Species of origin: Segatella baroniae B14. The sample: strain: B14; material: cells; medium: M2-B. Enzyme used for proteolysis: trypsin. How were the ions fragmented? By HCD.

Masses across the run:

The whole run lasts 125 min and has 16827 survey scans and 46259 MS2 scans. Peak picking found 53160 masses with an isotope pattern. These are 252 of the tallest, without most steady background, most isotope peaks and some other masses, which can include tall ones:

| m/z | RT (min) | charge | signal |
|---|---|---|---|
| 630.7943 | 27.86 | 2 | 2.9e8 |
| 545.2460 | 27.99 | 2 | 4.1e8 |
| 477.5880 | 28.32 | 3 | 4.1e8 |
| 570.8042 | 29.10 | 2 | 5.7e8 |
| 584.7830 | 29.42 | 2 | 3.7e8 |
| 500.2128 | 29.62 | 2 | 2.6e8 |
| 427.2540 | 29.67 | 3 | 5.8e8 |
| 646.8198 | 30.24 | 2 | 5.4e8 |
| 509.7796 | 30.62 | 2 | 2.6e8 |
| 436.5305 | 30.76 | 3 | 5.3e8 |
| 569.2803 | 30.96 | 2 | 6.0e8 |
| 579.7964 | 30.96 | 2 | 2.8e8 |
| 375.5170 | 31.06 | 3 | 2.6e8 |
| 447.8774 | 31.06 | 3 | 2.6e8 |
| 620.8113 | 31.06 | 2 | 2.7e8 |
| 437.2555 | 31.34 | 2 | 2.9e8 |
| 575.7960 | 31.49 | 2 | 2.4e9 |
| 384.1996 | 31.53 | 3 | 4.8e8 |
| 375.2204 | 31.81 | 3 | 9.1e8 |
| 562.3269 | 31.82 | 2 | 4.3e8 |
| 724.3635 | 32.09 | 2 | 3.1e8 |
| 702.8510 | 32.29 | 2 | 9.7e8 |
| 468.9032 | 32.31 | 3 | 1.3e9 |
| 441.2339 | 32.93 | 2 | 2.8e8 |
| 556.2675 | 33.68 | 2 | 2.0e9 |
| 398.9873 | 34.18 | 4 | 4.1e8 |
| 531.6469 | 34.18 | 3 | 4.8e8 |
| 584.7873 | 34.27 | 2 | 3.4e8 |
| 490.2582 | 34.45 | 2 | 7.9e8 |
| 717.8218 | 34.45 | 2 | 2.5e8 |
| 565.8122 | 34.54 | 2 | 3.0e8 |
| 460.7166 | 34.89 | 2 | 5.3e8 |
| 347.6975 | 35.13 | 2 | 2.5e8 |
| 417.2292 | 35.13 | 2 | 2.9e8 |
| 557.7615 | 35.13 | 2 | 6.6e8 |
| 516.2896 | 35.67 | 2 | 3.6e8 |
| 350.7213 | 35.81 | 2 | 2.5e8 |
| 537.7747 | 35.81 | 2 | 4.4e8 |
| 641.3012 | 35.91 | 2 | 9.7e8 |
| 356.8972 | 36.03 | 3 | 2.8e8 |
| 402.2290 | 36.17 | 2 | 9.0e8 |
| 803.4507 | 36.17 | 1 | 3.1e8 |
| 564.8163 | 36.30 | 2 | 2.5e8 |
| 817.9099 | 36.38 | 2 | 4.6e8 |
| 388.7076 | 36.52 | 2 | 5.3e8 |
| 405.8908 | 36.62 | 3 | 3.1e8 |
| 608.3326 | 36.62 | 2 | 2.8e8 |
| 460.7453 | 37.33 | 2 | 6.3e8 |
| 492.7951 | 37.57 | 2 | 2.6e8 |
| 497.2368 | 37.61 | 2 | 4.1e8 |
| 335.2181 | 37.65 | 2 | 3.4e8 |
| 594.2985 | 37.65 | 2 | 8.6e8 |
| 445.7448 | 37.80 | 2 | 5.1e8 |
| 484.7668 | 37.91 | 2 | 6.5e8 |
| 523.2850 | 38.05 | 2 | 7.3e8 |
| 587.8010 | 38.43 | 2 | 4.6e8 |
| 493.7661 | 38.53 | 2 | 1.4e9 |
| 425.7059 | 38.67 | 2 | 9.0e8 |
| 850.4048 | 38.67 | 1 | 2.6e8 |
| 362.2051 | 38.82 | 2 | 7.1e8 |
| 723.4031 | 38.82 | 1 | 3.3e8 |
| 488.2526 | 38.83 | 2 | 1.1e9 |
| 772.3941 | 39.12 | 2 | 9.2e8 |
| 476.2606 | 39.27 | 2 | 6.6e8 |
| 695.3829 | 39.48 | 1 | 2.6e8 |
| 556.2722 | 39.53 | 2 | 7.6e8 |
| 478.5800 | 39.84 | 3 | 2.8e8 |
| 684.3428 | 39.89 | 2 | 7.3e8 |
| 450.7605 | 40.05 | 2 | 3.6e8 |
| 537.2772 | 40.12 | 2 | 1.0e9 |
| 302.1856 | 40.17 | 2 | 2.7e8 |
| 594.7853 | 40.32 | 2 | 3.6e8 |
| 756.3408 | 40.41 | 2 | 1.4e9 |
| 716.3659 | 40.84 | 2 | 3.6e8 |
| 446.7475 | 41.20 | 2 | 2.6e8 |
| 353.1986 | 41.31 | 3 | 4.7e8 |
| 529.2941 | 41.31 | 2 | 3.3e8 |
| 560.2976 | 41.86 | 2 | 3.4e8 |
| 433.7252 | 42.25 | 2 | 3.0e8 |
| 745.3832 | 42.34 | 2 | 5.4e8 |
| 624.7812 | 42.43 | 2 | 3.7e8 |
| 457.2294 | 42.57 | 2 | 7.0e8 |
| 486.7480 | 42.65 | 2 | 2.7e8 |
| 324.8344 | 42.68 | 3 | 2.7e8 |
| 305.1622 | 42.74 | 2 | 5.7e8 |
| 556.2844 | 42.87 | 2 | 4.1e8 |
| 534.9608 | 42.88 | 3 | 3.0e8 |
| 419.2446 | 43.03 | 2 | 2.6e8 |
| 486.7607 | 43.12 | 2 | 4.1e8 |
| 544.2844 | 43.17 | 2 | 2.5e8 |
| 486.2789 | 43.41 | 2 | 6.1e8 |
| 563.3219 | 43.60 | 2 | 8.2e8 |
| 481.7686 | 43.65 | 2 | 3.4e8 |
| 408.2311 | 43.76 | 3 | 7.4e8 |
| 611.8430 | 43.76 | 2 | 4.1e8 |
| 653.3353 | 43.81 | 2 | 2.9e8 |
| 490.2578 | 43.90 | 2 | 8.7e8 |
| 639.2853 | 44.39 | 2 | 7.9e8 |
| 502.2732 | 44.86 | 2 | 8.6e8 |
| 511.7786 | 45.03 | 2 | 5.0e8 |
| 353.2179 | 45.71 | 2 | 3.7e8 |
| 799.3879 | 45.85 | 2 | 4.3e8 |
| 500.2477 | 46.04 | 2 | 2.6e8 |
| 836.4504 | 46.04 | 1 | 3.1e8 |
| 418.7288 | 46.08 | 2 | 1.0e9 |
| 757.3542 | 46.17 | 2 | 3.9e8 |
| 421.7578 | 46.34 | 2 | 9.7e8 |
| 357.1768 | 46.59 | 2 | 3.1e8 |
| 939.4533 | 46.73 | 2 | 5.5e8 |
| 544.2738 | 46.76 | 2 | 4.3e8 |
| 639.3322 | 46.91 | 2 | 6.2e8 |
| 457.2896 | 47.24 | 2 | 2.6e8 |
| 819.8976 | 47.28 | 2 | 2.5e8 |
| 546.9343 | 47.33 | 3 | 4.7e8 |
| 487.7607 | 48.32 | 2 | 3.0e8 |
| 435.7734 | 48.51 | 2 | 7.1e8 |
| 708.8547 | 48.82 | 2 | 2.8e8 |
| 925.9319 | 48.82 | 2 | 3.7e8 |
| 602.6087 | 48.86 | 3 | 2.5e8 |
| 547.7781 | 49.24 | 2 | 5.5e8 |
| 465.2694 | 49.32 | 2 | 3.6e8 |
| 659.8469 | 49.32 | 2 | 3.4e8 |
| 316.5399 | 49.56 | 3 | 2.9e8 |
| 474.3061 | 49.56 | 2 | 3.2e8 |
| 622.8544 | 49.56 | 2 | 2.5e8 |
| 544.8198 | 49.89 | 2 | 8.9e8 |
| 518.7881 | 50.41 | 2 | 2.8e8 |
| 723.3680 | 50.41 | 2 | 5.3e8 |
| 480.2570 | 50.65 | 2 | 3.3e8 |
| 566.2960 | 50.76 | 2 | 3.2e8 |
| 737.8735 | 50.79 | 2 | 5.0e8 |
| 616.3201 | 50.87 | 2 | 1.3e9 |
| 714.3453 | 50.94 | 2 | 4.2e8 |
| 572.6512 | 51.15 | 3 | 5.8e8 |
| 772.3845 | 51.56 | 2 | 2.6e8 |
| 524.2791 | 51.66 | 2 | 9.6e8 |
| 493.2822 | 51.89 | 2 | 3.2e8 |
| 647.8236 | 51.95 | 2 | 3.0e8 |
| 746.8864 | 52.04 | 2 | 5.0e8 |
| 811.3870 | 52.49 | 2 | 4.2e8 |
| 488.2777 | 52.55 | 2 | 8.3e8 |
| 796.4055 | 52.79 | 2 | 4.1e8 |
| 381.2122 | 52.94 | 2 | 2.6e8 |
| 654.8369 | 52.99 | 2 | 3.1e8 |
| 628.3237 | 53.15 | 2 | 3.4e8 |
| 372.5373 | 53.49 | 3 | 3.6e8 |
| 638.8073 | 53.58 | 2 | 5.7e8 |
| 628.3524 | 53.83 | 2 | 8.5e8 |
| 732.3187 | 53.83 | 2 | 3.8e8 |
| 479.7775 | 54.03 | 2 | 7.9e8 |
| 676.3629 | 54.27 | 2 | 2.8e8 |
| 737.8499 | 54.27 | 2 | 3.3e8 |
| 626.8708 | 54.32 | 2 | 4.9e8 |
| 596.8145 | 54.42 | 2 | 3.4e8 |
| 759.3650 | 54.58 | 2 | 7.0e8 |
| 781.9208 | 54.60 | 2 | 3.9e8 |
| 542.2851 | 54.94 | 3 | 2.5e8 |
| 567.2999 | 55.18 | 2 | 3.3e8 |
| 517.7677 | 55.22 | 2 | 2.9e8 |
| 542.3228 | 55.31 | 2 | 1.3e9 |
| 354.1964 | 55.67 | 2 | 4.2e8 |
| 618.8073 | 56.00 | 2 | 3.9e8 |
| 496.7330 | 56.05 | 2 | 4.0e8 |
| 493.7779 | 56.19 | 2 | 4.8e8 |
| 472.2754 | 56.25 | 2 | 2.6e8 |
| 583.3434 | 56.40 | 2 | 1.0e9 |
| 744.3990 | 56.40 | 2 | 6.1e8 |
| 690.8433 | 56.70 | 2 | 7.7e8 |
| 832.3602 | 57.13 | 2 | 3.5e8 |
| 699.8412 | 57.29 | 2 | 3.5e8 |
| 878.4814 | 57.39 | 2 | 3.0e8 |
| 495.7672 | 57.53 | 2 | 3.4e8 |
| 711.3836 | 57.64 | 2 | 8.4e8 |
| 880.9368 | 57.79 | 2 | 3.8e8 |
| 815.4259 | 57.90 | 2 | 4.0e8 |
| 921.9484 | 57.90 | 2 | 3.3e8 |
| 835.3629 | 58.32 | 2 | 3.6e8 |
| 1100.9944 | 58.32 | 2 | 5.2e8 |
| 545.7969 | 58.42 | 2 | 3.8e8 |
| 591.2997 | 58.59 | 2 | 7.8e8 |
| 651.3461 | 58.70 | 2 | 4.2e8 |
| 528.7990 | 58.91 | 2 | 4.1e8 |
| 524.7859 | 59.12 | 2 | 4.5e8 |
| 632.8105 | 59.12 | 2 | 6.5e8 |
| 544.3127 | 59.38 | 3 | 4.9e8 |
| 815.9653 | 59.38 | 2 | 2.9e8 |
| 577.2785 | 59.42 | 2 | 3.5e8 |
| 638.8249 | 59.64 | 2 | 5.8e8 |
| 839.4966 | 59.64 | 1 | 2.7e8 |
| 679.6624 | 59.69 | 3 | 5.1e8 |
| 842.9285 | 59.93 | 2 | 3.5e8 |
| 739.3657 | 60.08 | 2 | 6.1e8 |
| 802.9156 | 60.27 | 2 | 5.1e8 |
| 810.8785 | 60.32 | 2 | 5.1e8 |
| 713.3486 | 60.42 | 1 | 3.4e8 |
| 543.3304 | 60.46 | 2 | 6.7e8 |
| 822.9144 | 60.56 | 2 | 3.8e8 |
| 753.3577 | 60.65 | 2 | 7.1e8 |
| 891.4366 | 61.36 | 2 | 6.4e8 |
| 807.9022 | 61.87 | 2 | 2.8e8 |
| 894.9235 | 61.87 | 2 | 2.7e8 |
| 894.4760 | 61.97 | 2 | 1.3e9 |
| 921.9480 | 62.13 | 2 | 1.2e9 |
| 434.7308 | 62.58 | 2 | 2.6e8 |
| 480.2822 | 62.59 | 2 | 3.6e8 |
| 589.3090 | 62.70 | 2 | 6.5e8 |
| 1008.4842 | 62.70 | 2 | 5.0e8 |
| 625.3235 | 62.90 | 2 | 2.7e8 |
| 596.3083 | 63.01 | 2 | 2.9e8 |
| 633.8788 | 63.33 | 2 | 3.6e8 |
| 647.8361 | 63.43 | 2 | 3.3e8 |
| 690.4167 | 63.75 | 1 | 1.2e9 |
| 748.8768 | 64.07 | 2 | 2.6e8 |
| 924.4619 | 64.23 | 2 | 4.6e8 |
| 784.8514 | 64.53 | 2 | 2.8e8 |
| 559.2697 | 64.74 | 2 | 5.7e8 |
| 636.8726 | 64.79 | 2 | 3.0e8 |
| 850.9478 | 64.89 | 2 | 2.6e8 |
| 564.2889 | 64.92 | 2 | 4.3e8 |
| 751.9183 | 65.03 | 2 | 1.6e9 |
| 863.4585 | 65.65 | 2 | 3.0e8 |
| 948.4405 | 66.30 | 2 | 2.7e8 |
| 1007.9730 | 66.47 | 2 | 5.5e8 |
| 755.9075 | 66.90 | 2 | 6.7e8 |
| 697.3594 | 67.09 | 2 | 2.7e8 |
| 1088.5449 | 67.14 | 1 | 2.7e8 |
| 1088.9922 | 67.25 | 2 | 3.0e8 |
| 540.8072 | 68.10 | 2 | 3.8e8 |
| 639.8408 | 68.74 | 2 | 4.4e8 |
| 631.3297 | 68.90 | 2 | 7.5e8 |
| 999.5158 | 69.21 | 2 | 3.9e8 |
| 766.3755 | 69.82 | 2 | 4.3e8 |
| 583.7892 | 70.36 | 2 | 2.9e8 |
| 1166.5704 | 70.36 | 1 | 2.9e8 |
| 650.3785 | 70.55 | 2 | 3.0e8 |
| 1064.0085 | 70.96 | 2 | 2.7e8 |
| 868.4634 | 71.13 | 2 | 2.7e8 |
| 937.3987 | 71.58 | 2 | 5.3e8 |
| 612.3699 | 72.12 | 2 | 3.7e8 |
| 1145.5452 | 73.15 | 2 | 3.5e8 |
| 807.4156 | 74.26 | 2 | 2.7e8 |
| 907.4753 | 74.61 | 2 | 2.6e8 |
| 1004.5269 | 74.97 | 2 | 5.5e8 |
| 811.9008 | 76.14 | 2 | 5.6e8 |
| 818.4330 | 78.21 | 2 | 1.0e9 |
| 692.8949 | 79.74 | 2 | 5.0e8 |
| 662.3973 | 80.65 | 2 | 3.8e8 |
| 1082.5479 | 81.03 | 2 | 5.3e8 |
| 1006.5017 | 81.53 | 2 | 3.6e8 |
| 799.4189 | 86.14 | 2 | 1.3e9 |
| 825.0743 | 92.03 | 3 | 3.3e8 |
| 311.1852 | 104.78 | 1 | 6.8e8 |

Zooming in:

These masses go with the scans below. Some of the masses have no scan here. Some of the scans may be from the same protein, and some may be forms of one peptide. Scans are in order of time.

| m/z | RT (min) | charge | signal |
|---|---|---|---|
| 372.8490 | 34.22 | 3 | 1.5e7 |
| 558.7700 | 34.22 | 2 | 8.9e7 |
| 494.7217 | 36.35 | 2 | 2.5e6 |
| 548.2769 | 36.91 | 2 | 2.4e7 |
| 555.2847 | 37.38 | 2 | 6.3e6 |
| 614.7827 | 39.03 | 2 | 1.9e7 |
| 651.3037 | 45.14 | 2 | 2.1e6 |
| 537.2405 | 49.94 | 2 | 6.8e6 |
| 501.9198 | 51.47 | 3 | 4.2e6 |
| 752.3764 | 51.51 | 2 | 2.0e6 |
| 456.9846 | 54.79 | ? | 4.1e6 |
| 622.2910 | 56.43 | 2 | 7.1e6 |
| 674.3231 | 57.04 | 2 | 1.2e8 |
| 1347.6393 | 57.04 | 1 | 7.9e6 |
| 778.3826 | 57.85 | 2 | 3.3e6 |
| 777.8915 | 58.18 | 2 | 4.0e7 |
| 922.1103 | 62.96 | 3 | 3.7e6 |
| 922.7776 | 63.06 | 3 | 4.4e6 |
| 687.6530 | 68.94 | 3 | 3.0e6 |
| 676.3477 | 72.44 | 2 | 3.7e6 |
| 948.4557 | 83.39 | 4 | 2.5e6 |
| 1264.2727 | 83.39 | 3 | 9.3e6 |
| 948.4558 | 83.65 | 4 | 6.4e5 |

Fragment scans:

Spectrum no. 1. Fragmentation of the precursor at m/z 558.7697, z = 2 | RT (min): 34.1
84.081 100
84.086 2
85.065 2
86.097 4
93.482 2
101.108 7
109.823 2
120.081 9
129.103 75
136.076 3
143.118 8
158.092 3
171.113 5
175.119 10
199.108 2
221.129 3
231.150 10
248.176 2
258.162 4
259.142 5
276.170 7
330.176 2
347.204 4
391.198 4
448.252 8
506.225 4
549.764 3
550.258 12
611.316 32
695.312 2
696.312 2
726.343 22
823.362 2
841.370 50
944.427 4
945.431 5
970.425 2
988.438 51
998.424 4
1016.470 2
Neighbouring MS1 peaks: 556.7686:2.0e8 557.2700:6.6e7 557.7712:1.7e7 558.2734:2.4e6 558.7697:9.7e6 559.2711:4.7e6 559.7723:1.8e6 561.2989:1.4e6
Candidate peptides:
- KFDDYTATR, probability 0.99
Protein: RagB/SusD domain protein (PBR_0731, D8DT52, Segatella baroniae)
Ions assigned: 175.119 (y1 +R), 347.204 (y3 +AT), 448.252 (y4 +T), 611.316 (y5 +Y), 726.343 (y6 +D), 988.438 (y8 +FD), 276.170 (b2 +KF), 391.198 (b3 +D), 506.225 (b4 +D), 841.370 (b7 +YTA), 158.092 (y1-NH3), 330.176 (y3-NH3), 970.425 (y8-H2O), 258.162 (b2-H2O), 259.142 (b2-NH3), 823.362 (b7-H2O), 101.108 (a1), 248.176 (a2), 549.764 (precursor-H2O^2+), 550.258 (precursor-NH3^2+), 84.081 (imm K-NH3), 120.081 (imm F), 136.076 (imm Y)

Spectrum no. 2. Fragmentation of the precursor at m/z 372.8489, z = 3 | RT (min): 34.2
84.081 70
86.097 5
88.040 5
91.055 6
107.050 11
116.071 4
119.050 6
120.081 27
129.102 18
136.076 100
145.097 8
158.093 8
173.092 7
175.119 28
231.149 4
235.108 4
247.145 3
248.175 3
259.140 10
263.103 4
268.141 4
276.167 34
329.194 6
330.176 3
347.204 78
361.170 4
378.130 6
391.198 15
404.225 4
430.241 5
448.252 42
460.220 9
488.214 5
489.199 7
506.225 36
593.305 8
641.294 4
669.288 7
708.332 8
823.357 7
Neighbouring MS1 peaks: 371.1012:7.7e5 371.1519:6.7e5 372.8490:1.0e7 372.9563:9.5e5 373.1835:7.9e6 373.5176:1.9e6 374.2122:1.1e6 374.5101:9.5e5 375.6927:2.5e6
Same neutral mass as scan 1, at another charge and at about the same time. The peaks in common include scan 1's b3, b4, y1, y3 and y4.
Candidate peptides:
- KFDDYTATR, probability 0.99
Protein: RagB/SusD domain protein (PBR_0731, D8DT52, Segatella baroniae)
Ions assigned: 175.119 (y1 +R), 347.204 (y3 +AT), 448.252 (y4 +T), 391.198 (b3 +KFD), 506.225 (b4 +D), 669.288 (b5 +Y), 158.093 (y1-NH3), 329.194 (y3-H2O), 330.176 (y3-NH3), 430.241 (y4-H2O), 593.305 (y5-H2O), 708.332 (y6-H2O), 488.214 (b4-H2O), 489.199 (b4-NH3), 823.357 (b7-H2O), 248.175 (a2), 641.294 (a5), 145.097 (int(TA-CO)), 173.092 (int(TA)), 235.108 (int(FD-CO)), 263.103 (int(FD)), 378.130 (int(FDD)), 84.081 (imm K-NH3), 88.040 (imm D), 120.081 (imm F), 136.076 (imm Y)

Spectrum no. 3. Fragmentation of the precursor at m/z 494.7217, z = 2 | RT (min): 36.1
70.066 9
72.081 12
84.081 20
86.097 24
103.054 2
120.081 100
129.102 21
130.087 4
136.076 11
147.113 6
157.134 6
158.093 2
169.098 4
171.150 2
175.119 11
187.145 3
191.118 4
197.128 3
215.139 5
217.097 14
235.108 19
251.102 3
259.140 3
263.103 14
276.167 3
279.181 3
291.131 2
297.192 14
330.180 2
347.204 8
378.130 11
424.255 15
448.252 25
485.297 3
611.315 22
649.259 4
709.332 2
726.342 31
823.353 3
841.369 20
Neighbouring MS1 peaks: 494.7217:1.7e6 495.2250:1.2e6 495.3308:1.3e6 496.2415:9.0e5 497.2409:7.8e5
Against scan 1, this peptide measures about 128.10 Da lighter. Shared peaks include scan 1's y1, y3, y4, y5 and y6. Moved by the same mass: scan 1's b3 to 263.103 (b2 here), b4 to 378.130 (b3 here).
Candidate peptides:
- FDDYTATR, probability 0.99
Protein: RagB/SusD domain protein (PBR_0731, D8DT52, Segatella baroniae)
Ions assigned: 175.119 (y1 +R), 276.167 (y2 +T), 347.204 (y3 +A), 448.252 (y4 +T), 611.315 (y5 +Y), 726.342 (y6 +D), 841.369 (y7 +D), 263.103 (b2 +FD), 378.130 (b3 +D), 158.093 (y1-NH3), 259.140 (y2-NH3), 330.180 (y3-NH3), 823.353 (y7-H2O), 235.108 (a2), 120.081 (imm F), 136.076 (imm Y)

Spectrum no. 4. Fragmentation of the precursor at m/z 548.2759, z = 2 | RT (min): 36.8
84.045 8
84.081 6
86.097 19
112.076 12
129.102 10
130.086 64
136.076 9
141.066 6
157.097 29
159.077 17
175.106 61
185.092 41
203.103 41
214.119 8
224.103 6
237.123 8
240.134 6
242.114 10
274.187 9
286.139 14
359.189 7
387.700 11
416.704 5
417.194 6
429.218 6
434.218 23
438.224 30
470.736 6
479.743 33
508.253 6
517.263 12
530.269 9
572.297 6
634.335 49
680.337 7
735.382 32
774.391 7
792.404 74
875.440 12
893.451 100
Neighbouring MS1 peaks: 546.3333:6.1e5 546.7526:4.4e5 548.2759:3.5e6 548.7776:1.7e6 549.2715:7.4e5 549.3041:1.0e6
Candidate peptides:
- TTTGTSLC(cam)VR, probability 0.99
Protein: RagB/SusD domain protein (PBR_0731, D8DT52, Segatella baroniae)
Ions assigned: 274.187 (y2 +VR), 434.218 (y3 +C(cam)), 634.335 (y5 +SL), 735.382 (y6 +T), 792.404 (y7 +G), 893.451 (y8 +T), 203.103 (b2 +TT), 417.194 (y3-NH3), 359.189 (y6-H2O^2+), 774.391 (y7-H2O), 387.700 (y7-H2O^2+), 875.440 (y8-H2O), 438.224 (y8-H2O^2+), 185.092 (b2-H2O), 286.139 (b3-H2O), 175.106 (a2), 141.066 (int(TG-H2O)), 159.077 (int(TG)), 86.097 (imm L/I)

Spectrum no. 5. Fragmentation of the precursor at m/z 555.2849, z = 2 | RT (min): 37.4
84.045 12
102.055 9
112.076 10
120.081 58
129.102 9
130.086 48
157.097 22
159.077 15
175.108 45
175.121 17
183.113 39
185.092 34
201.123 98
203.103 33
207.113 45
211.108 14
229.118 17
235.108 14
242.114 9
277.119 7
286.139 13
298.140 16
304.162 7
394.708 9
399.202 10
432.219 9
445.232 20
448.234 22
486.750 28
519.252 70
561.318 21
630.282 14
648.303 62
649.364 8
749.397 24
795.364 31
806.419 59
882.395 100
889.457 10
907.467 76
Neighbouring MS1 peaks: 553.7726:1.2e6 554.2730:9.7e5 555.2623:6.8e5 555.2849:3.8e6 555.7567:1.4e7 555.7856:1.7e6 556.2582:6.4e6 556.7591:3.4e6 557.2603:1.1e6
Against scan 4, this peptide measures about 14.02 Da heavier. The peaks in common include scan 4's b2. Moved by the same mass: scan 4's y3 to 448.234, y6 to 749.397, y7 to 806.419, y8 to 907.467.
Candidate peptides:
- TTTGTSLC(pam)VR, probability 0.75
Protein: RagB/SusD domain protein (PBR_0731, D8DT52, Segatella baroniae), if the peptide is right
Ions assigned: 175.121 (y1 +R), 448.234 (y3 +C(pam)V), 561.318 (y4 +L), 749.397 (y6 +TS), 806.419 (y7 +G), 907.467 (y8 +T), 203.103 (b2 +TT), 394.708 (y7-H2O^2+), 889.457 (y8-H2O), 445.232 (y8-H2O^2+), 185.092 (b2-H2O), 286.139 (b3-H2O), 175.108 (a2)

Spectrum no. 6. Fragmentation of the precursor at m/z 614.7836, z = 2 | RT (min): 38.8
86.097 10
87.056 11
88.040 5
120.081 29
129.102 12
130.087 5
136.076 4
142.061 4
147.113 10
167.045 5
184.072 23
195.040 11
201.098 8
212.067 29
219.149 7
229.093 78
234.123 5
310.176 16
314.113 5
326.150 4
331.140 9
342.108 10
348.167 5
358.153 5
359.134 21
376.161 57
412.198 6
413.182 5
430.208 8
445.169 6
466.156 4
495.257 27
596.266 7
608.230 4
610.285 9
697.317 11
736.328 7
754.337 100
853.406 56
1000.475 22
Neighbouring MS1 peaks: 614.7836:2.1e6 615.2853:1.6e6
Candidate peptides:
- NNFVGSDGQYK, probability 0.99
Protein: RagB/SusD domain protein (PBR_0731, D8DT52, Segatella baroniae)
Ions assigned: 147.113 (y1 +K), 310.176 (y2 +Y), 495.257 (y4 +GQ), 610.285 (y5 +D), 697.317 (y6 +S), 754.337 (y7 +G), 853.406 (y8 +V), 1000.475 (y9 +F), 229.093 (b2 +NN), 376.161 (b3 +F), 129.102 (y1-H2O), 130.087 (y1-NH3), 736.328 (y7-H2O), 212.067 (b2-NH3), 358.153 (b3-H2O), 359.134 (b3-NH3), 87.056 (a1), 201.098 (a2), 348.167 (a3), 88.040 (imm D), 120.081 (imm F), 136.076 (imm Y)

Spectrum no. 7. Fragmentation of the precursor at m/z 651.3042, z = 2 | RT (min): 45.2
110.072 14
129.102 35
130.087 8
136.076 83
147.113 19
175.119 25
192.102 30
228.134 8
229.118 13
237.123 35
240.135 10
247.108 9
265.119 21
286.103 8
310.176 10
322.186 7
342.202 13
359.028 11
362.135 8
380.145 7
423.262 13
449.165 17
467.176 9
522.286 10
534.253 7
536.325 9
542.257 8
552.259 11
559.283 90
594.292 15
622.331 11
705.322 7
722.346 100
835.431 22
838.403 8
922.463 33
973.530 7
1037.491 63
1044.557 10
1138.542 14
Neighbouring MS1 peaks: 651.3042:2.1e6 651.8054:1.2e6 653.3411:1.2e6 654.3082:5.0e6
Candidate peptides:
- YTN(deam)SIYPASER, probability 0.99
Protein: RagB/SusD domain protein (PBR_0731, D8DT52, Segatella baroniae)
Ions assigned: 175.119 (y1 +R), 559.283 (y5), 722.346 (y6 +Y), 835.431 (y7 +I), 922.463 (y8 +S), 1037.491 (y9 +N(deam)), 1138.542 (y10 +T), 265.119 (b2 +YT), 380.145 (b3 +N(deam)), 467.176 (b4 +S), 542.257 (y5-NH3), 705.322 (y6-NH3), 247.108 (b2-H2O), 362.135 (b3-H2O), 449.165 (b4-H2O), 237.123 (a2), 136.076 (imm Y)

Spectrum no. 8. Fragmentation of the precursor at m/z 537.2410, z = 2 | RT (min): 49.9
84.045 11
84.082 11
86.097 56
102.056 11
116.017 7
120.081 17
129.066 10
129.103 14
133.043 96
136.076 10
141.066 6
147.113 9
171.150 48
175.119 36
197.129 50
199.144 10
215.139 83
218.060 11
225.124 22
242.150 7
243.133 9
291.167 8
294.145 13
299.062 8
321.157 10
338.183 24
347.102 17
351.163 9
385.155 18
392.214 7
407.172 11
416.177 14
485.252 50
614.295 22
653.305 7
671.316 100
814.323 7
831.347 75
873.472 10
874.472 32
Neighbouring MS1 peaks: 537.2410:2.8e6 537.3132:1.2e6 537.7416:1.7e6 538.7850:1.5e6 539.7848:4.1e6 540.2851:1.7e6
Candidate peptides:
- ELC(cam)GEFYR, probability 0.99
Protein: RagB/SusD domain protein (PBR_0731, D8DT52, Segatella baroniae)
Ions assigned: 175.119 (y1 +R), 338.183 (y2 +Y), 485.252 (y3 +F), 614.295 (y4 +E), 671.316 (y5 +G), 831.347 (y6 +C(cam)), 416.177 (y6^2+), 243.133 (b2 +EL), 321.157 (y2-NH3), 653.305 (y5-H2O), 814.323 (y6-NH3), 407.172 (y6-H2O^2+), 225.124 (b2-H2O), 385.155 (b3-H2O), 102.056 (a1), 215.139 (a2), 218.060 (int(C(cam)G)), 347.102 (int(C(cam)GE)), 84.045 (imm E-H2O), 86.097 (imm L/I), 120.081 (imm F), 133.043 (imm C(cam)), 136.076 (imm Y)

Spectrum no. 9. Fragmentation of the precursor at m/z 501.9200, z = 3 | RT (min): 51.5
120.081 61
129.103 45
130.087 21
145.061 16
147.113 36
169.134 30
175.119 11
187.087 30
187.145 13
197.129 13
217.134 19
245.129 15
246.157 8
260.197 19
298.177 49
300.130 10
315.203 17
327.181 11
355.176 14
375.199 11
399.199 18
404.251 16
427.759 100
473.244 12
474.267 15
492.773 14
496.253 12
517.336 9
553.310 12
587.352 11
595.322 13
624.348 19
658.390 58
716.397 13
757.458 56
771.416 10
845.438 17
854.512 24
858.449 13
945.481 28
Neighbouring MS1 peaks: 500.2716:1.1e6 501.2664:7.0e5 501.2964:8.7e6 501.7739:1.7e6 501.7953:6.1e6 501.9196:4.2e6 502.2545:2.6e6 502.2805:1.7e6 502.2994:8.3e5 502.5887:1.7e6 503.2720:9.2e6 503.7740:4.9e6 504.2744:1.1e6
Candidate peptides:
- SGAETLSSFASYKR, probability 0.99
Protein: RagB/SusD domain protein (PBR_0731, D8DT52, Segatella baroniae)
Ions assigned: 175.119 (y1 +R), 553.310 (y4 +SYK), 624.348 (y5 +A), 771.416 (y6 +F), 858.449 (y7 +S), 945.481 (y8 +S), 473.244 (y8^2+), 145.061 (b2 +SG), 120.081 (imm F)

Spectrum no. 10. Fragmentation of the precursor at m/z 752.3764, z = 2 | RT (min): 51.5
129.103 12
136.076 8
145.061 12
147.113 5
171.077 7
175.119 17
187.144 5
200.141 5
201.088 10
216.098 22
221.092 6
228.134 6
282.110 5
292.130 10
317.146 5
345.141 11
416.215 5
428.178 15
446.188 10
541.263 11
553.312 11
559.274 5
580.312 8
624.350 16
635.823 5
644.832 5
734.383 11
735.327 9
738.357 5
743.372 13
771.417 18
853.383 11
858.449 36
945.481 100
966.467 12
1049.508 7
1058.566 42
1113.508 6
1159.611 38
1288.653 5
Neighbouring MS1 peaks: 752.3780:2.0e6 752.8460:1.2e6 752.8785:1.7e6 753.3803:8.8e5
Same neutral mass as scan 9, at another charge and at about the same time. Recurring here: scan 9's b2, y1, y4, y5, y6, y7 and y8.
Candidate peptides:
- SGAETLSSFASYKR, probability 0.99
Protein: RagB/SusD domain protein (PBR_0731, D8DT52, Segatella baroniae)
Ions assigned: 175.119 (y1 +R), 553.312 (y4 +SYK), 624.350 (y5 +A), 771.417 (y6 +F), 858.449 (y7 +S), 945.481 (y8 +S), 1058.566 (y9 +L), 1159.611 (y10 +T), 580.312 (y10^2+), 1288.653 (y11 +E), 644.832 (y11^2+), 145.061 (b2 +SG), 216.098 (b3 +A), 345.141 (b4 +E), 446.188 (b5 +T), 559.274 (b6 +L), 635.823 (y11-H2O^2+), 428.178 (b5-H2O), 541.263 (b6-H2O), 317.146 (a4), 743.372 (precursor-H2O^2+), 201.088 (int(AE)), 136.076 (imm Y)

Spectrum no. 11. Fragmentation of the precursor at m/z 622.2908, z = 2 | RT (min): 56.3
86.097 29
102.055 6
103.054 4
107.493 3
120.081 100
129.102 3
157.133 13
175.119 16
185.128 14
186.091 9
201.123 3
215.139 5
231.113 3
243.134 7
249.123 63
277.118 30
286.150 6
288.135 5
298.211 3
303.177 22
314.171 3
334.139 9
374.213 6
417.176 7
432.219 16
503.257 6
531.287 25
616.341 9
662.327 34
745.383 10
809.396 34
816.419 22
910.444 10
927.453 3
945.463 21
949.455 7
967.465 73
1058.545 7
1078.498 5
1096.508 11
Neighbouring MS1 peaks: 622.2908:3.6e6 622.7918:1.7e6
Candidate peptides:
- FEGTFMVEQR, probability 0.99
Protein: RagB/SusD domain protein (PBR_0731, D8DT52, Segatella baroniae)
Ions assigned: 175.119 (y1 +R), 303.177 (y2 +Q), 432.219 (y3 +E), 531.287 (y4 +V), 662.327 (y5 +M), 809.396 (y6 +F), 910.444 (y7 +T), 967.465 (y8 +G), 1096.508 (y9 +E), 277.118 (b2 +FE), 334.139 (b3 +G), 286.150 (y2-NH3), 949.455 (y8-H2O), 1078.498 (y9-H2O), 417.176 (b4-H2O), 249.123 (a2), 102.055 (imm E), 120.081 (imm F)
Apparently also in the isolation window: ALIEAELEAQR/2 at m/z 621.84, with 185.128 (b2), 298.211 (b3), 374.213 (y3), 503.257 (y4), 616.341 (y5), 745.383 (y6), 816.419 (y7), 945.463 (y8), 1058.545 (y9)

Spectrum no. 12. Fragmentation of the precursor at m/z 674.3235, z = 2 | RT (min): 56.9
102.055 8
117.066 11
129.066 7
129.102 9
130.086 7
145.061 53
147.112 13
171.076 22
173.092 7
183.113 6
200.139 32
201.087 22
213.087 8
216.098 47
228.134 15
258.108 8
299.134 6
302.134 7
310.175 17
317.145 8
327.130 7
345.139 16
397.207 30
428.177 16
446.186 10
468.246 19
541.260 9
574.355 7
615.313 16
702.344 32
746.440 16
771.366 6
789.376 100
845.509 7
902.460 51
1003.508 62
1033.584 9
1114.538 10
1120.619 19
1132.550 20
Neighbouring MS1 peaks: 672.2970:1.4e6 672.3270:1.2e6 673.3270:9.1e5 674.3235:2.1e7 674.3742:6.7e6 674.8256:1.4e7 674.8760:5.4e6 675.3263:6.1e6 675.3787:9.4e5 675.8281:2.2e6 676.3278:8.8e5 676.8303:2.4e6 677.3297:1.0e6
Relative to scan 9, this peptide measures about 156.11 Da lighter. The peaks in common include that scan's b2. Moved by the same mass: scan 9's y4 to 397.207 (y3 here), y5 to 468.246 (y4 here), y6 to 615.313 (y5 here), y7 to 702.344 (y6 here), y8 to 789.376 (y7 here).
Candidate peptides:
- SGAETLSSFASYK, probability 0.99
Protein: RagB/SusD domain protein (PBR_0731, D8DT52, Segatella baroniae)
Ions assigned: 147.112 (y1 +K), 310.175 (y2 +Y), 397.207 (y3 +S), 468.246 (y4 +A), 615.313 (y5 +F), 702.344 (y6 +S), 789.376 (y7 +S), 902.460 (y8 +L), 1003.508 (y9 +T), 1132.550 (y10 +E), 145.061 (b2 +SG), 216.098 (b3 +A), 345.139 (b4 +E), 446.186 (b5 +T), 129.102 (y1-H2O), 130.086 (y1-NH3), 771.366 (y7-H2O), 1114.538 (y10-H2O), 327.130 (b4-H2O), 428.177 (b5-H2O), 541.260 (b6-H2O), 117.066 (a2), 317.145 (a4), 129.066 (int(GA)), 173.092 (int(AE-CO)), 201.087 (int(AE)), 258.108 (int(GAE)), 302.134 (int(AET)), 102.055 (imm E)

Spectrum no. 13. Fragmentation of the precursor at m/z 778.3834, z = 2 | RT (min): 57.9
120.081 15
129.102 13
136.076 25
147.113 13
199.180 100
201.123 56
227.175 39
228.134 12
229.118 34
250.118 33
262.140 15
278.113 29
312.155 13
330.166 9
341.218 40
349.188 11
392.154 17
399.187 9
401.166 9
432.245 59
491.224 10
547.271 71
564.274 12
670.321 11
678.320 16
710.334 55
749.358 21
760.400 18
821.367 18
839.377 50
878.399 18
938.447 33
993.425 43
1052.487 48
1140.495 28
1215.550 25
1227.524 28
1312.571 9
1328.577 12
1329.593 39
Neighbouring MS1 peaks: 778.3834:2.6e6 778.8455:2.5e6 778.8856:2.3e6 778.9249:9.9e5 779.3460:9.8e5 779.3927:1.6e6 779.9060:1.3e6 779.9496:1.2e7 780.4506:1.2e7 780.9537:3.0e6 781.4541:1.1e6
Candidate peptides:
- LINYNVEYN(deam)GLDK, probability 0.99
Protein: RagB/SusD domain protein (PBR_0731, D8DT52, Segatella baroniae)
Ions assigned: 147.113 (y1 +K), 262.140 (y2 +D), 432.245 (y4 +GL), 547.271 (y5 +N(deam)), 710.334 (y6 +Y), 839.377 (y7 +E), 938.447 (y8 +V), 1052.487 (y9 +N), 1215.550 (y10 +Y), 1329.593 (y11 +N), 227.175 (b2 +LI), 341.218 (b3 +N), 129.102 (y1-H2O), 821.367 (y7-H2O), 1312.571 (y11-NH3), 199.180 (a2), 201.123 (int(VE-CO)), 228.134 (int(IN)), 229.118 (int(VE)), 250.118 (int(NY-CO)), 278.113 (int(NY)), 392.154 (int(NYN)), 401.166 (int(N(deam)GLD)), 491.224 (int(NYNV)), 136.076 (imm Y)

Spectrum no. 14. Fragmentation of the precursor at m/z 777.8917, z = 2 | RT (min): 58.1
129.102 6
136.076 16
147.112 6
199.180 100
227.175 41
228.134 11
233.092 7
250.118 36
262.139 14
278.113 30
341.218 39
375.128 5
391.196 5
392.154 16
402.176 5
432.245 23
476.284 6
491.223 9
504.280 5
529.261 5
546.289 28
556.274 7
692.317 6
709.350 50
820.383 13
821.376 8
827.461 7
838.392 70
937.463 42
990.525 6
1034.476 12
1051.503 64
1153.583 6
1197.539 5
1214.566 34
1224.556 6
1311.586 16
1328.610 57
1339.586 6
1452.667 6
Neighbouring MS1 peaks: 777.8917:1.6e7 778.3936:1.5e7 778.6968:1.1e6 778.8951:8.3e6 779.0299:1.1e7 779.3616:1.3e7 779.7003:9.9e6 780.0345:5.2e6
Relative to scan 13, this peptide measures about 0.98 Da lighter. Shared peaks include scan 13's b2, b3, y1, y2 and y4. Shifted by that mass: that scan's y5 to 546.289, y6 to 709.350, y7 to 838.392, y8 to 937.463, y9 to 1051.503.
Candidate peptides:
- LINYNVEYNGLDK, probability 0.99
Protein: RagB/SusD domain protein (PBR_0731, D8DT52, Segatella baroniae)
Ions assigned: 147.112 (y1 +K), 262.139 (y2 +D), 432.245 (y4 +GL), 546.289 (y5 +N), 709.350 (y6 +Y), 838.392 (y7 +E), 937.463 (y8 +V), 1051.503 (y9 +N), 1214.566 (y10 +Y), 1328.610 (y11 +N), 227.175 (b2 +LI), 341.218 (b3 +N), 504.280 (b4 +Y), 129.102 (y1-H2O), 529.261 (y5-NH3), 692.317 (y6-NH3), 820.383 (y7-H2O), 1034.476 (y9-NH3), 1197.539 (y10-NH3), 1311.586 (y11-NH3), 199.180 (a2), 476.284 (a4), 228.134 (int(IN)), 250.118 (int(NY-CO)), 278.113 (int(NY)), 391.196 (int(INY)), 392.154 (int(NYN)), 491.223 (int(NYNV)), 136.076 (imm Y)

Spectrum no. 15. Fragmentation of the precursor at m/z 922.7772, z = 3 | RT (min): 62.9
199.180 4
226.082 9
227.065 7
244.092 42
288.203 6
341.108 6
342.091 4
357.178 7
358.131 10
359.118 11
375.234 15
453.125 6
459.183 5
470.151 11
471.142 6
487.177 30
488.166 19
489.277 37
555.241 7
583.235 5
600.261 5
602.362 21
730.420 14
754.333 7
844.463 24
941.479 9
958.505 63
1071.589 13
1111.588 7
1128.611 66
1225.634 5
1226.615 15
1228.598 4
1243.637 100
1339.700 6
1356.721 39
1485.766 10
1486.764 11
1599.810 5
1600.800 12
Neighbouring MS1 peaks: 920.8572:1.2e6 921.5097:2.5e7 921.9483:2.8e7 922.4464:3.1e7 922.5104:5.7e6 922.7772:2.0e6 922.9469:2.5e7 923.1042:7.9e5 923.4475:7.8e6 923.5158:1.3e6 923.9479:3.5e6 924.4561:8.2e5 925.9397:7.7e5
Candidate peptides:
- LINYNVEYN(deam)GLDKNNFVGSDGQYK at M+1, probability 0.20
- ENEDIVPMTLPGKSVNEM(ox)LLELDY at M+1, probability 0.15
- LINYNVEYNGLDKNNFVGSDGQYK at M+2, probability 0.15
Protein: RagB/SusD domain protein (PBR_0731, D8DT52, Segatella baroniae), if the peptide is right
Ions assigned, assuming the first: 754.333 (y7), 199.180 (a2)

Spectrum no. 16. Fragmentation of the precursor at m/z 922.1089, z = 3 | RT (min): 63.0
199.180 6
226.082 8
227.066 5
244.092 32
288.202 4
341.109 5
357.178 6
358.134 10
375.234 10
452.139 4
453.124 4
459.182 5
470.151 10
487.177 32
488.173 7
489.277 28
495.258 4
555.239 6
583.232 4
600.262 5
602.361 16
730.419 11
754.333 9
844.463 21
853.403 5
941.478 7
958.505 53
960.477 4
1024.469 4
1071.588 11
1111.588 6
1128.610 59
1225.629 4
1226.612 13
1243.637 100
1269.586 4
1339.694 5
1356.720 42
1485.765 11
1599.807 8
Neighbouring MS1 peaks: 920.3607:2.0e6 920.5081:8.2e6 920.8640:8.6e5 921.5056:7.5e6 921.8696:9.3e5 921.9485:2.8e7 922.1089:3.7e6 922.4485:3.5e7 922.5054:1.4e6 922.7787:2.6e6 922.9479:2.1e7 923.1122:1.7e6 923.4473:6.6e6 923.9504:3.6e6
Relative to scan 6, the neutral mass is about 1535.75 Da heavier. Shared peaks include scan 6's y4, y7 and y8.
Candidate peptides:
- LINYNVEYNGLDKNNFVGSDGQYK, probability 0.60
Protein: RagB/SusD domain protein (PBR_0731, D8DT52, Segatella baroniae), if the peptide is right
Ions assigned: 495.258 (y4), 754.333 (y7 +GSD), 853.403 (y8 +V), 1024.469 (y18^2+), 1269.586 (y22^2+), 199.180 (a2)
Apparently also in the isolation window: DQNEIDGLNNQINSLR/2 at m/z 921.95, with 244.092 (b2), 288.202 (y2), 358.134 (b3), 375.234 (y3), 487.177 (b4), 489.277 (y4), 600.262 (b5), 602.361 (y5), 730.419 (y6), 844.463 (y7), 958.505 (y8), 1071.588 (y9), 1128.610 (y10), 1243.637 (y11), 1356.720 (y12), 1485.765 (y13), 1599.807 (y14)

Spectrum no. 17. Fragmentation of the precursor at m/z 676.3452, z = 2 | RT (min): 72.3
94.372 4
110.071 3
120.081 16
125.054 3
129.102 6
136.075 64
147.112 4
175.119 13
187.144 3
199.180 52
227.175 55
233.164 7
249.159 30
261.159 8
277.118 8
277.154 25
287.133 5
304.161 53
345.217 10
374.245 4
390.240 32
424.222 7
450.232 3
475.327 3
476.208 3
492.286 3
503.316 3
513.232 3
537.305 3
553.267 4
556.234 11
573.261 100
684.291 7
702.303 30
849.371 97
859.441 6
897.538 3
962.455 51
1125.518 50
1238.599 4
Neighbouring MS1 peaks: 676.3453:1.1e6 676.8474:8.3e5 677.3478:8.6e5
Candidate peptides:
- LLYLFEPGDER, probability 0.99
Protein: RagB/SusD domain protein (PBR_0731, D8DT52, Segatella baroniae)
Ions assigned: 175.119 (y1 +R), 304.161 (y2 +E), 476.208 (y4 +GD), 573.261 (y5 +P), 287.133 (y5^2+), 702.303 (y6 +E), 849.371 (y7 +F), 962.455 (y8 +L), 1125.518 (y9 +Y), 1238.599 (y10 +L), 227.175 (b2 +LL), 390.240 (b3 +Y), 503.316 (b4 +L), 556.234 (y5-NH3), 684.291 (y6-H2O), 199.180 (a2), 475.327 (a4), 233.164 (int(LF-CO)), 249.159 (int(LY-CO)), 261.159 (int(LF)), 277.118 (int(FE)), 277.154 (int(LY)), 424.222 (int(YLF)), 537.305 (int(LYLF)), 553.267 (int(YLFE)), 120.081 (imm F), 136.075 (imm Y)

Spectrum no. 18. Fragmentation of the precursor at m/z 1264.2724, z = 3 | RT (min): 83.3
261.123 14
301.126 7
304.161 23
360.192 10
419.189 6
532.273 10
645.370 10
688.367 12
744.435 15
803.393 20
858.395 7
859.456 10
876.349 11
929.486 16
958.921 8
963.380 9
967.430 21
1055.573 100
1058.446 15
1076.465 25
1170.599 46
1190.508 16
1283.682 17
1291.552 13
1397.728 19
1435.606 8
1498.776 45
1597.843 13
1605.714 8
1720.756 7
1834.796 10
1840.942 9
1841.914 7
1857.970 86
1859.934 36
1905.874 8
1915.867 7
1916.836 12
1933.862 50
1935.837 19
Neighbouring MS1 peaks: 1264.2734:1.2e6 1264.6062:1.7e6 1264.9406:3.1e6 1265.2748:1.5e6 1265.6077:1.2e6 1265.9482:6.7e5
Candidate peptides:
- HYSDGTTNSINTGSGIDNVPYVTNLDPVDVILDER, probability 0.99
Protein: RagB/SusD domain protein (PBR_0731, D8DT52, Segatella baroniae)
Ions assigned: 304.161 (y2 +ER), 419.189 (y3 +D), 532.273 (y4 +L), 859.456 (y7 +DVI), 1055.573 (y9 +PV), 1170.599 (y10 +D), 1283.682 (y11 +L), 1397.728 (y12 +N), 1498.776 (y13 +T), 1597.843 (y14 +V), 1857.970 (y16 +PY), 929.486 (y16^2+), 301.126 (b2 +HY), 876.349 (b8), 963.380 (b9 +S), 1076.465 (b10 +I), 1190.508 (b11 +N), 1291.552 (b12 +T), 1435.606 (b14 +GS), 1605.714 (b16 +GI), 1720.756 (b17 +D), 1834.796 (b18 +N), 1933.862 (b19 +V), 967.430 (b19^2+), 1840.942 (y16-NH3), 1058.446 (b10-H2O), 1916.836 (b19-NH3), 958.921 (b19-NH3^2+), 261.123 (int(PY)), 360.192 (int(VPY)), 688.367 (int(PYVTNL))

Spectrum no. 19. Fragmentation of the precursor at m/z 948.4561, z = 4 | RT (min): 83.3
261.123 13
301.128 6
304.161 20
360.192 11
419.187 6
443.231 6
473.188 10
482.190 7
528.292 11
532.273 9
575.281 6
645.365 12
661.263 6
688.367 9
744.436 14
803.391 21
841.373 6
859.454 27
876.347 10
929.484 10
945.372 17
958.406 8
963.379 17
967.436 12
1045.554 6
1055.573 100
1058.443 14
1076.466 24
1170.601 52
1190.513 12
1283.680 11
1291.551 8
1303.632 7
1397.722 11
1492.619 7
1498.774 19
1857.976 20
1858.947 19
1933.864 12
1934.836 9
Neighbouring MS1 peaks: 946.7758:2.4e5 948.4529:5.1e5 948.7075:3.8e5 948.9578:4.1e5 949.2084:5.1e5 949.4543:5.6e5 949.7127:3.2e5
The same neutral mass as scan 18, at another charge and at about the same time. Shared peaks include scan 18's y7, y9, y10, y11, y12, y13, y16 and y16^2+.
Candidate peptides:
- HYSDGTTNSINTGSGIDNVPYVTNLDPVDVILDER, probability 0.99
Protein: RagB/SusD domain protein (PBR_0731, D8DT52, Segatella baroniae)
Ions assigned: 304.161 (y2 +ER), 419.187 (y3 +D), 532.273 (y4 +L), 645.365 (y5 +I), 744.436 (y6 +V), 859.454 (y7 +D), 1055.573 (y9 +PV), 528.292 (y9^2+), 1170.601 (y10 +D), 1283.680 (y11 +L), 1397.722 (y12 +N), 1498.774 (y13 +T), 1857.976 (y16 +PYV), 929.484 (y16^2+), 301.128 (b2 +HY), 661.263 (b6), 876.347 (b8 +TN), 963.379 (b9 +S), 482.190 (b9^2+), 1076.466 (b10 +I), 1190.513 (b11 +N), 1291.551 (b12 +T), 1492.619 (b15 +GSG), 1933.864 (b19), 967.436 (b19^2+), 945.372 (b9-H2O), 473.188 (b9-H2O^2+), 1058.443 (b10-H2O), 958.406 (b19-H2O^2+), 261.123 (int(PY)), 360.192 (int(VPY)), 575.281 (int(PYVTN)), 688.367 (int(PYVTNL))

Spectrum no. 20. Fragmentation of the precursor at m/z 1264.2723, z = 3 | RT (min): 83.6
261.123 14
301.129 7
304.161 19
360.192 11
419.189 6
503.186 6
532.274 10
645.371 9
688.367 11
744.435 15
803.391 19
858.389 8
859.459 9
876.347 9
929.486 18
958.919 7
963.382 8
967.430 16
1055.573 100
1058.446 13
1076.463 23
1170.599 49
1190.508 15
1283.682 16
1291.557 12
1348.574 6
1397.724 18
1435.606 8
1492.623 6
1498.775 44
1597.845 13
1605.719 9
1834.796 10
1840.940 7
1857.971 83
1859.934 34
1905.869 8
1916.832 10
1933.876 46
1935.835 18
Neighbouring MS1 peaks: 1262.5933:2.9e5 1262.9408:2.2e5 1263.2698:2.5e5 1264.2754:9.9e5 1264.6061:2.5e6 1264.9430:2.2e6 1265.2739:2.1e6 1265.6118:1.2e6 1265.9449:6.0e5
Same neutral mass as scan 19, at another charge and at about the same time. Recurring here: that scan's y7, y9, y10, y11, y12, y13, y16 and y16^2+.
Candidate peptides:
- HYSDGTTNSINTGSGIDNVPYVTNLDPVDVILDER, probability 0.99
Protein: RagB/SusD domain protein (PBR_0731, D8DT52, Segatella baroniae)
Ions assigned: 304.161 (y2 +ER), 419.189 (y3 +D), 532.274 (y4 +L), 859.459 (y7 +DVI), 1055.573 (y9 +PV), 1170.599 (y10 +D), 1283.682 (y11 +L), 1397.724 (y12 +N), 1498.775 (y13 +T), 1597.845 (y14 +V), 1857.971 (y16 +PY), 929.486 (y16^2+), 301.129 (b2 +HY), 503.186 (b4 +SD), 876.347 (b8), 963.382 (b9 +S), 1076.463 (b10 +I), 1190.508 (b11 +N), 1291.557 (b12 +T), 1348.574 (b13 +G), 1435.606 (b14 +S), 1492.623 (b15 +G), 1605.719 (b16 +I), 1834.796 (b18 +DN), 967.430 (b19^2+ +V), 1840.940 (y16-NH3), 1058.446 (b10-H2O), 1916.832 (b19-NH3), 958.919 (b19-NH3^2+), 261.123 (int(PY)), 360.192 (int(VPY)), 688.367 (int(PYVTNL))

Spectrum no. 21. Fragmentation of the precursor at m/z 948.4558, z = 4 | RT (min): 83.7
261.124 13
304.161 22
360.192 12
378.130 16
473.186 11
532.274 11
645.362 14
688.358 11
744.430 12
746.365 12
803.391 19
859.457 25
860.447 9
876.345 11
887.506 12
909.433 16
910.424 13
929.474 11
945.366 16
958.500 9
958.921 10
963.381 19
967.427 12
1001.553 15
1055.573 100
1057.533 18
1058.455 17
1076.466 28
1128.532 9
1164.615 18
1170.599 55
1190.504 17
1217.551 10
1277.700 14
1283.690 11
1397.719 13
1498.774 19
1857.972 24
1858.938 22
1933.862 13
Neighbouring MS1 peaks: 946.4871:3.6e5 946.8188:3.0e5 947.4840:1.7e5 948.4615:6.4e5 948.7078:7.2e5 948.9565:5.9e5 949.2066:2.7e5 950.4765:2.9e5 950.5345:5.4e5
The same neutral mass as scan 20, at another charge and at about the same time. The peaks in common include that scan's y7, y9, y10, y11, y12, y13, y16 and y16^2+.
Candidate peptides:
- HYSDGTTNSINTGSGIDNVPYVTNLDPVDVILDER, probability 0.90
Protein: RagB/SusD domain protein (PBR_0731, D8DT52, Segatella baroniae)
Ions assigned: 304.161 (y2 +ER), 532.274 (y4 +LD), 645.362 (y5 +I), 744.430 (y6 +V), 859.457 (y7 +D), 1055.573 (y9 +PV), 1170.599 (y10 +D), 1283.690 (y11 +L), 1397.719 (y12 +N), 1498.774 (y13 +T), 1857.972 (y16 +PYV), 929.474 (y16^2+), 876.345 (b8), 963.381 (b9 +S), 1076.466 (b10 +I), 1190.504 (b11 +N), 1933.862 (b19), 967.427 (b19^2+), 945.366 (b9-H2O), 473.186 (b9-H2O^2+), 1058.455 (b10-H2O), 958.921 (b19-NH3^2+), 261.124 (int(PY)), 360.192 (int(VPY))

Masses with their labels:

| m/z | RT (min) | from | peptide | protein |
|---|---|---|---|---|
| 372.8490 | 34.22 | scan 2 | KFDDYTATR | RagB/SusD domain protein (D8DT52) |
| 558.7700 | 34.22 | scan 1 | KFDDYTATR | RagB/SusD domain protein (D8DT52) |
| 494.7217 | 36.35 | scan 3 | FDDYTATR | RagB/SusD domain protein (D8DT52) |
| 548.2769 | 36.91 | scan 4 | TTTGTSLC(cam)VR | RagB/SusD domain protein (D8DT52) |
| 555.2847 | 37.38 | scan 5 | TTTGTSLC(pam)VR (uncertain) | RagB/SusD domain protein (D8DT52), if the peptide is right |
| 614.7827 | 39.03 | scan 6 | NNFVGSDGQYK | RagB/SusD domain protein (D8DT52) |
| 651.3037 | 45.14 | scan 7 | YTN(deam)SIYPASER | RagB/SusD domain protein (D8DT52) |
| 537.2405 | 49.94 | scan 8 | ELC(cam)GEFYR | RagB/SusD domain protein (D8DT52) |
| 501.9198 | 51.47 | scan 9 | SGAETLSSFASYKR | RagB/SusD domain protein (D8DT52) |
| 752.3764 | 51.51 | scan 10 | SGAETLSSFASYKR | RagB/SusD domain protein (D8DT52) |
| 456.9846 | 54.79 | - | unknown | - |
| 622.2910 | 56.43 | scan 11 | FEGTFMVEQR | RagB/SusD domain protein (D8DT52) |
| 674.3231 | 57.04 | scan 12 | SGAETLSSFASYK | RagB/SusD domain protein (D8DT52) |
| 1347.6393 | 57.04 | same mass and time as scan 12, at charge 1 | SGAETLSSFASYK | RagB/SusD domain protein (D8DT52) |
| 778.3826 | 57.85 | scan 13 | LINYNVEYN(deam)GLDK | RagB/SusD domain protein (D8DT52) |
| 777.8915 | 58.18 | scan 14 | LINYNVEYNGLDK | RagB/SusD domain protein (D8DT52) |
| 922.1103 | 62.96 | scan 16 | LINYNVEYNGLDKNNFVGSDGQYK (uncertain) | RagB/SusD domain protein (D8DT52), if the peptide is right |
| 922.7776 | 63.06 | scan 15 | LINYNVEYN(deam)GLDKNNFVGSDGQYK at M+1 (only a guess) | RagB/SusD domain protein (D8DT52), if the peptide is right |
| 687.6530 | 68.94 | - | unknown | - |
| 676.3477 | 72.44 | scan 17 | LLYLFEPGDER | RagB/SusD domain protein (D8DT52) |
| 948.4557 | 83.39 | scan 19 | HYSDGTTNSINTGSGIDNVPYVTNLDPVDVILDER | RagB/SusD domain protein (D8DT52) |
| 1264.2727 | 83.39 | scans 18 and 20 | HYSDGTTNSINTGSGIDNVPYVTNLDPVDVILDER | RagB/SusD domain protein (D8DT52) |
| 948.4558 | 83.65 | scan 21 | HYSDGTTNSINTGSGIDNVPYVTNLDPVDVILDER | RagB/SusD domain protein (D8DT52) |

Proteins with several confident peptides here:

- Scans 1, 2, 3, 4, 6, 7, 8, 9, 10, 11, 12, 13, 14, 17, 18, 19, 20 and 21: 12 peptides of RagB/SusD domain protein (PBR_0731, D8DT52, Segatella baroniae). These scans cover residues 318-349, 431-449, 496-544, 547-554 and 564-587 of its 615 residues. Scans 5, 15 and 16 may belong here too.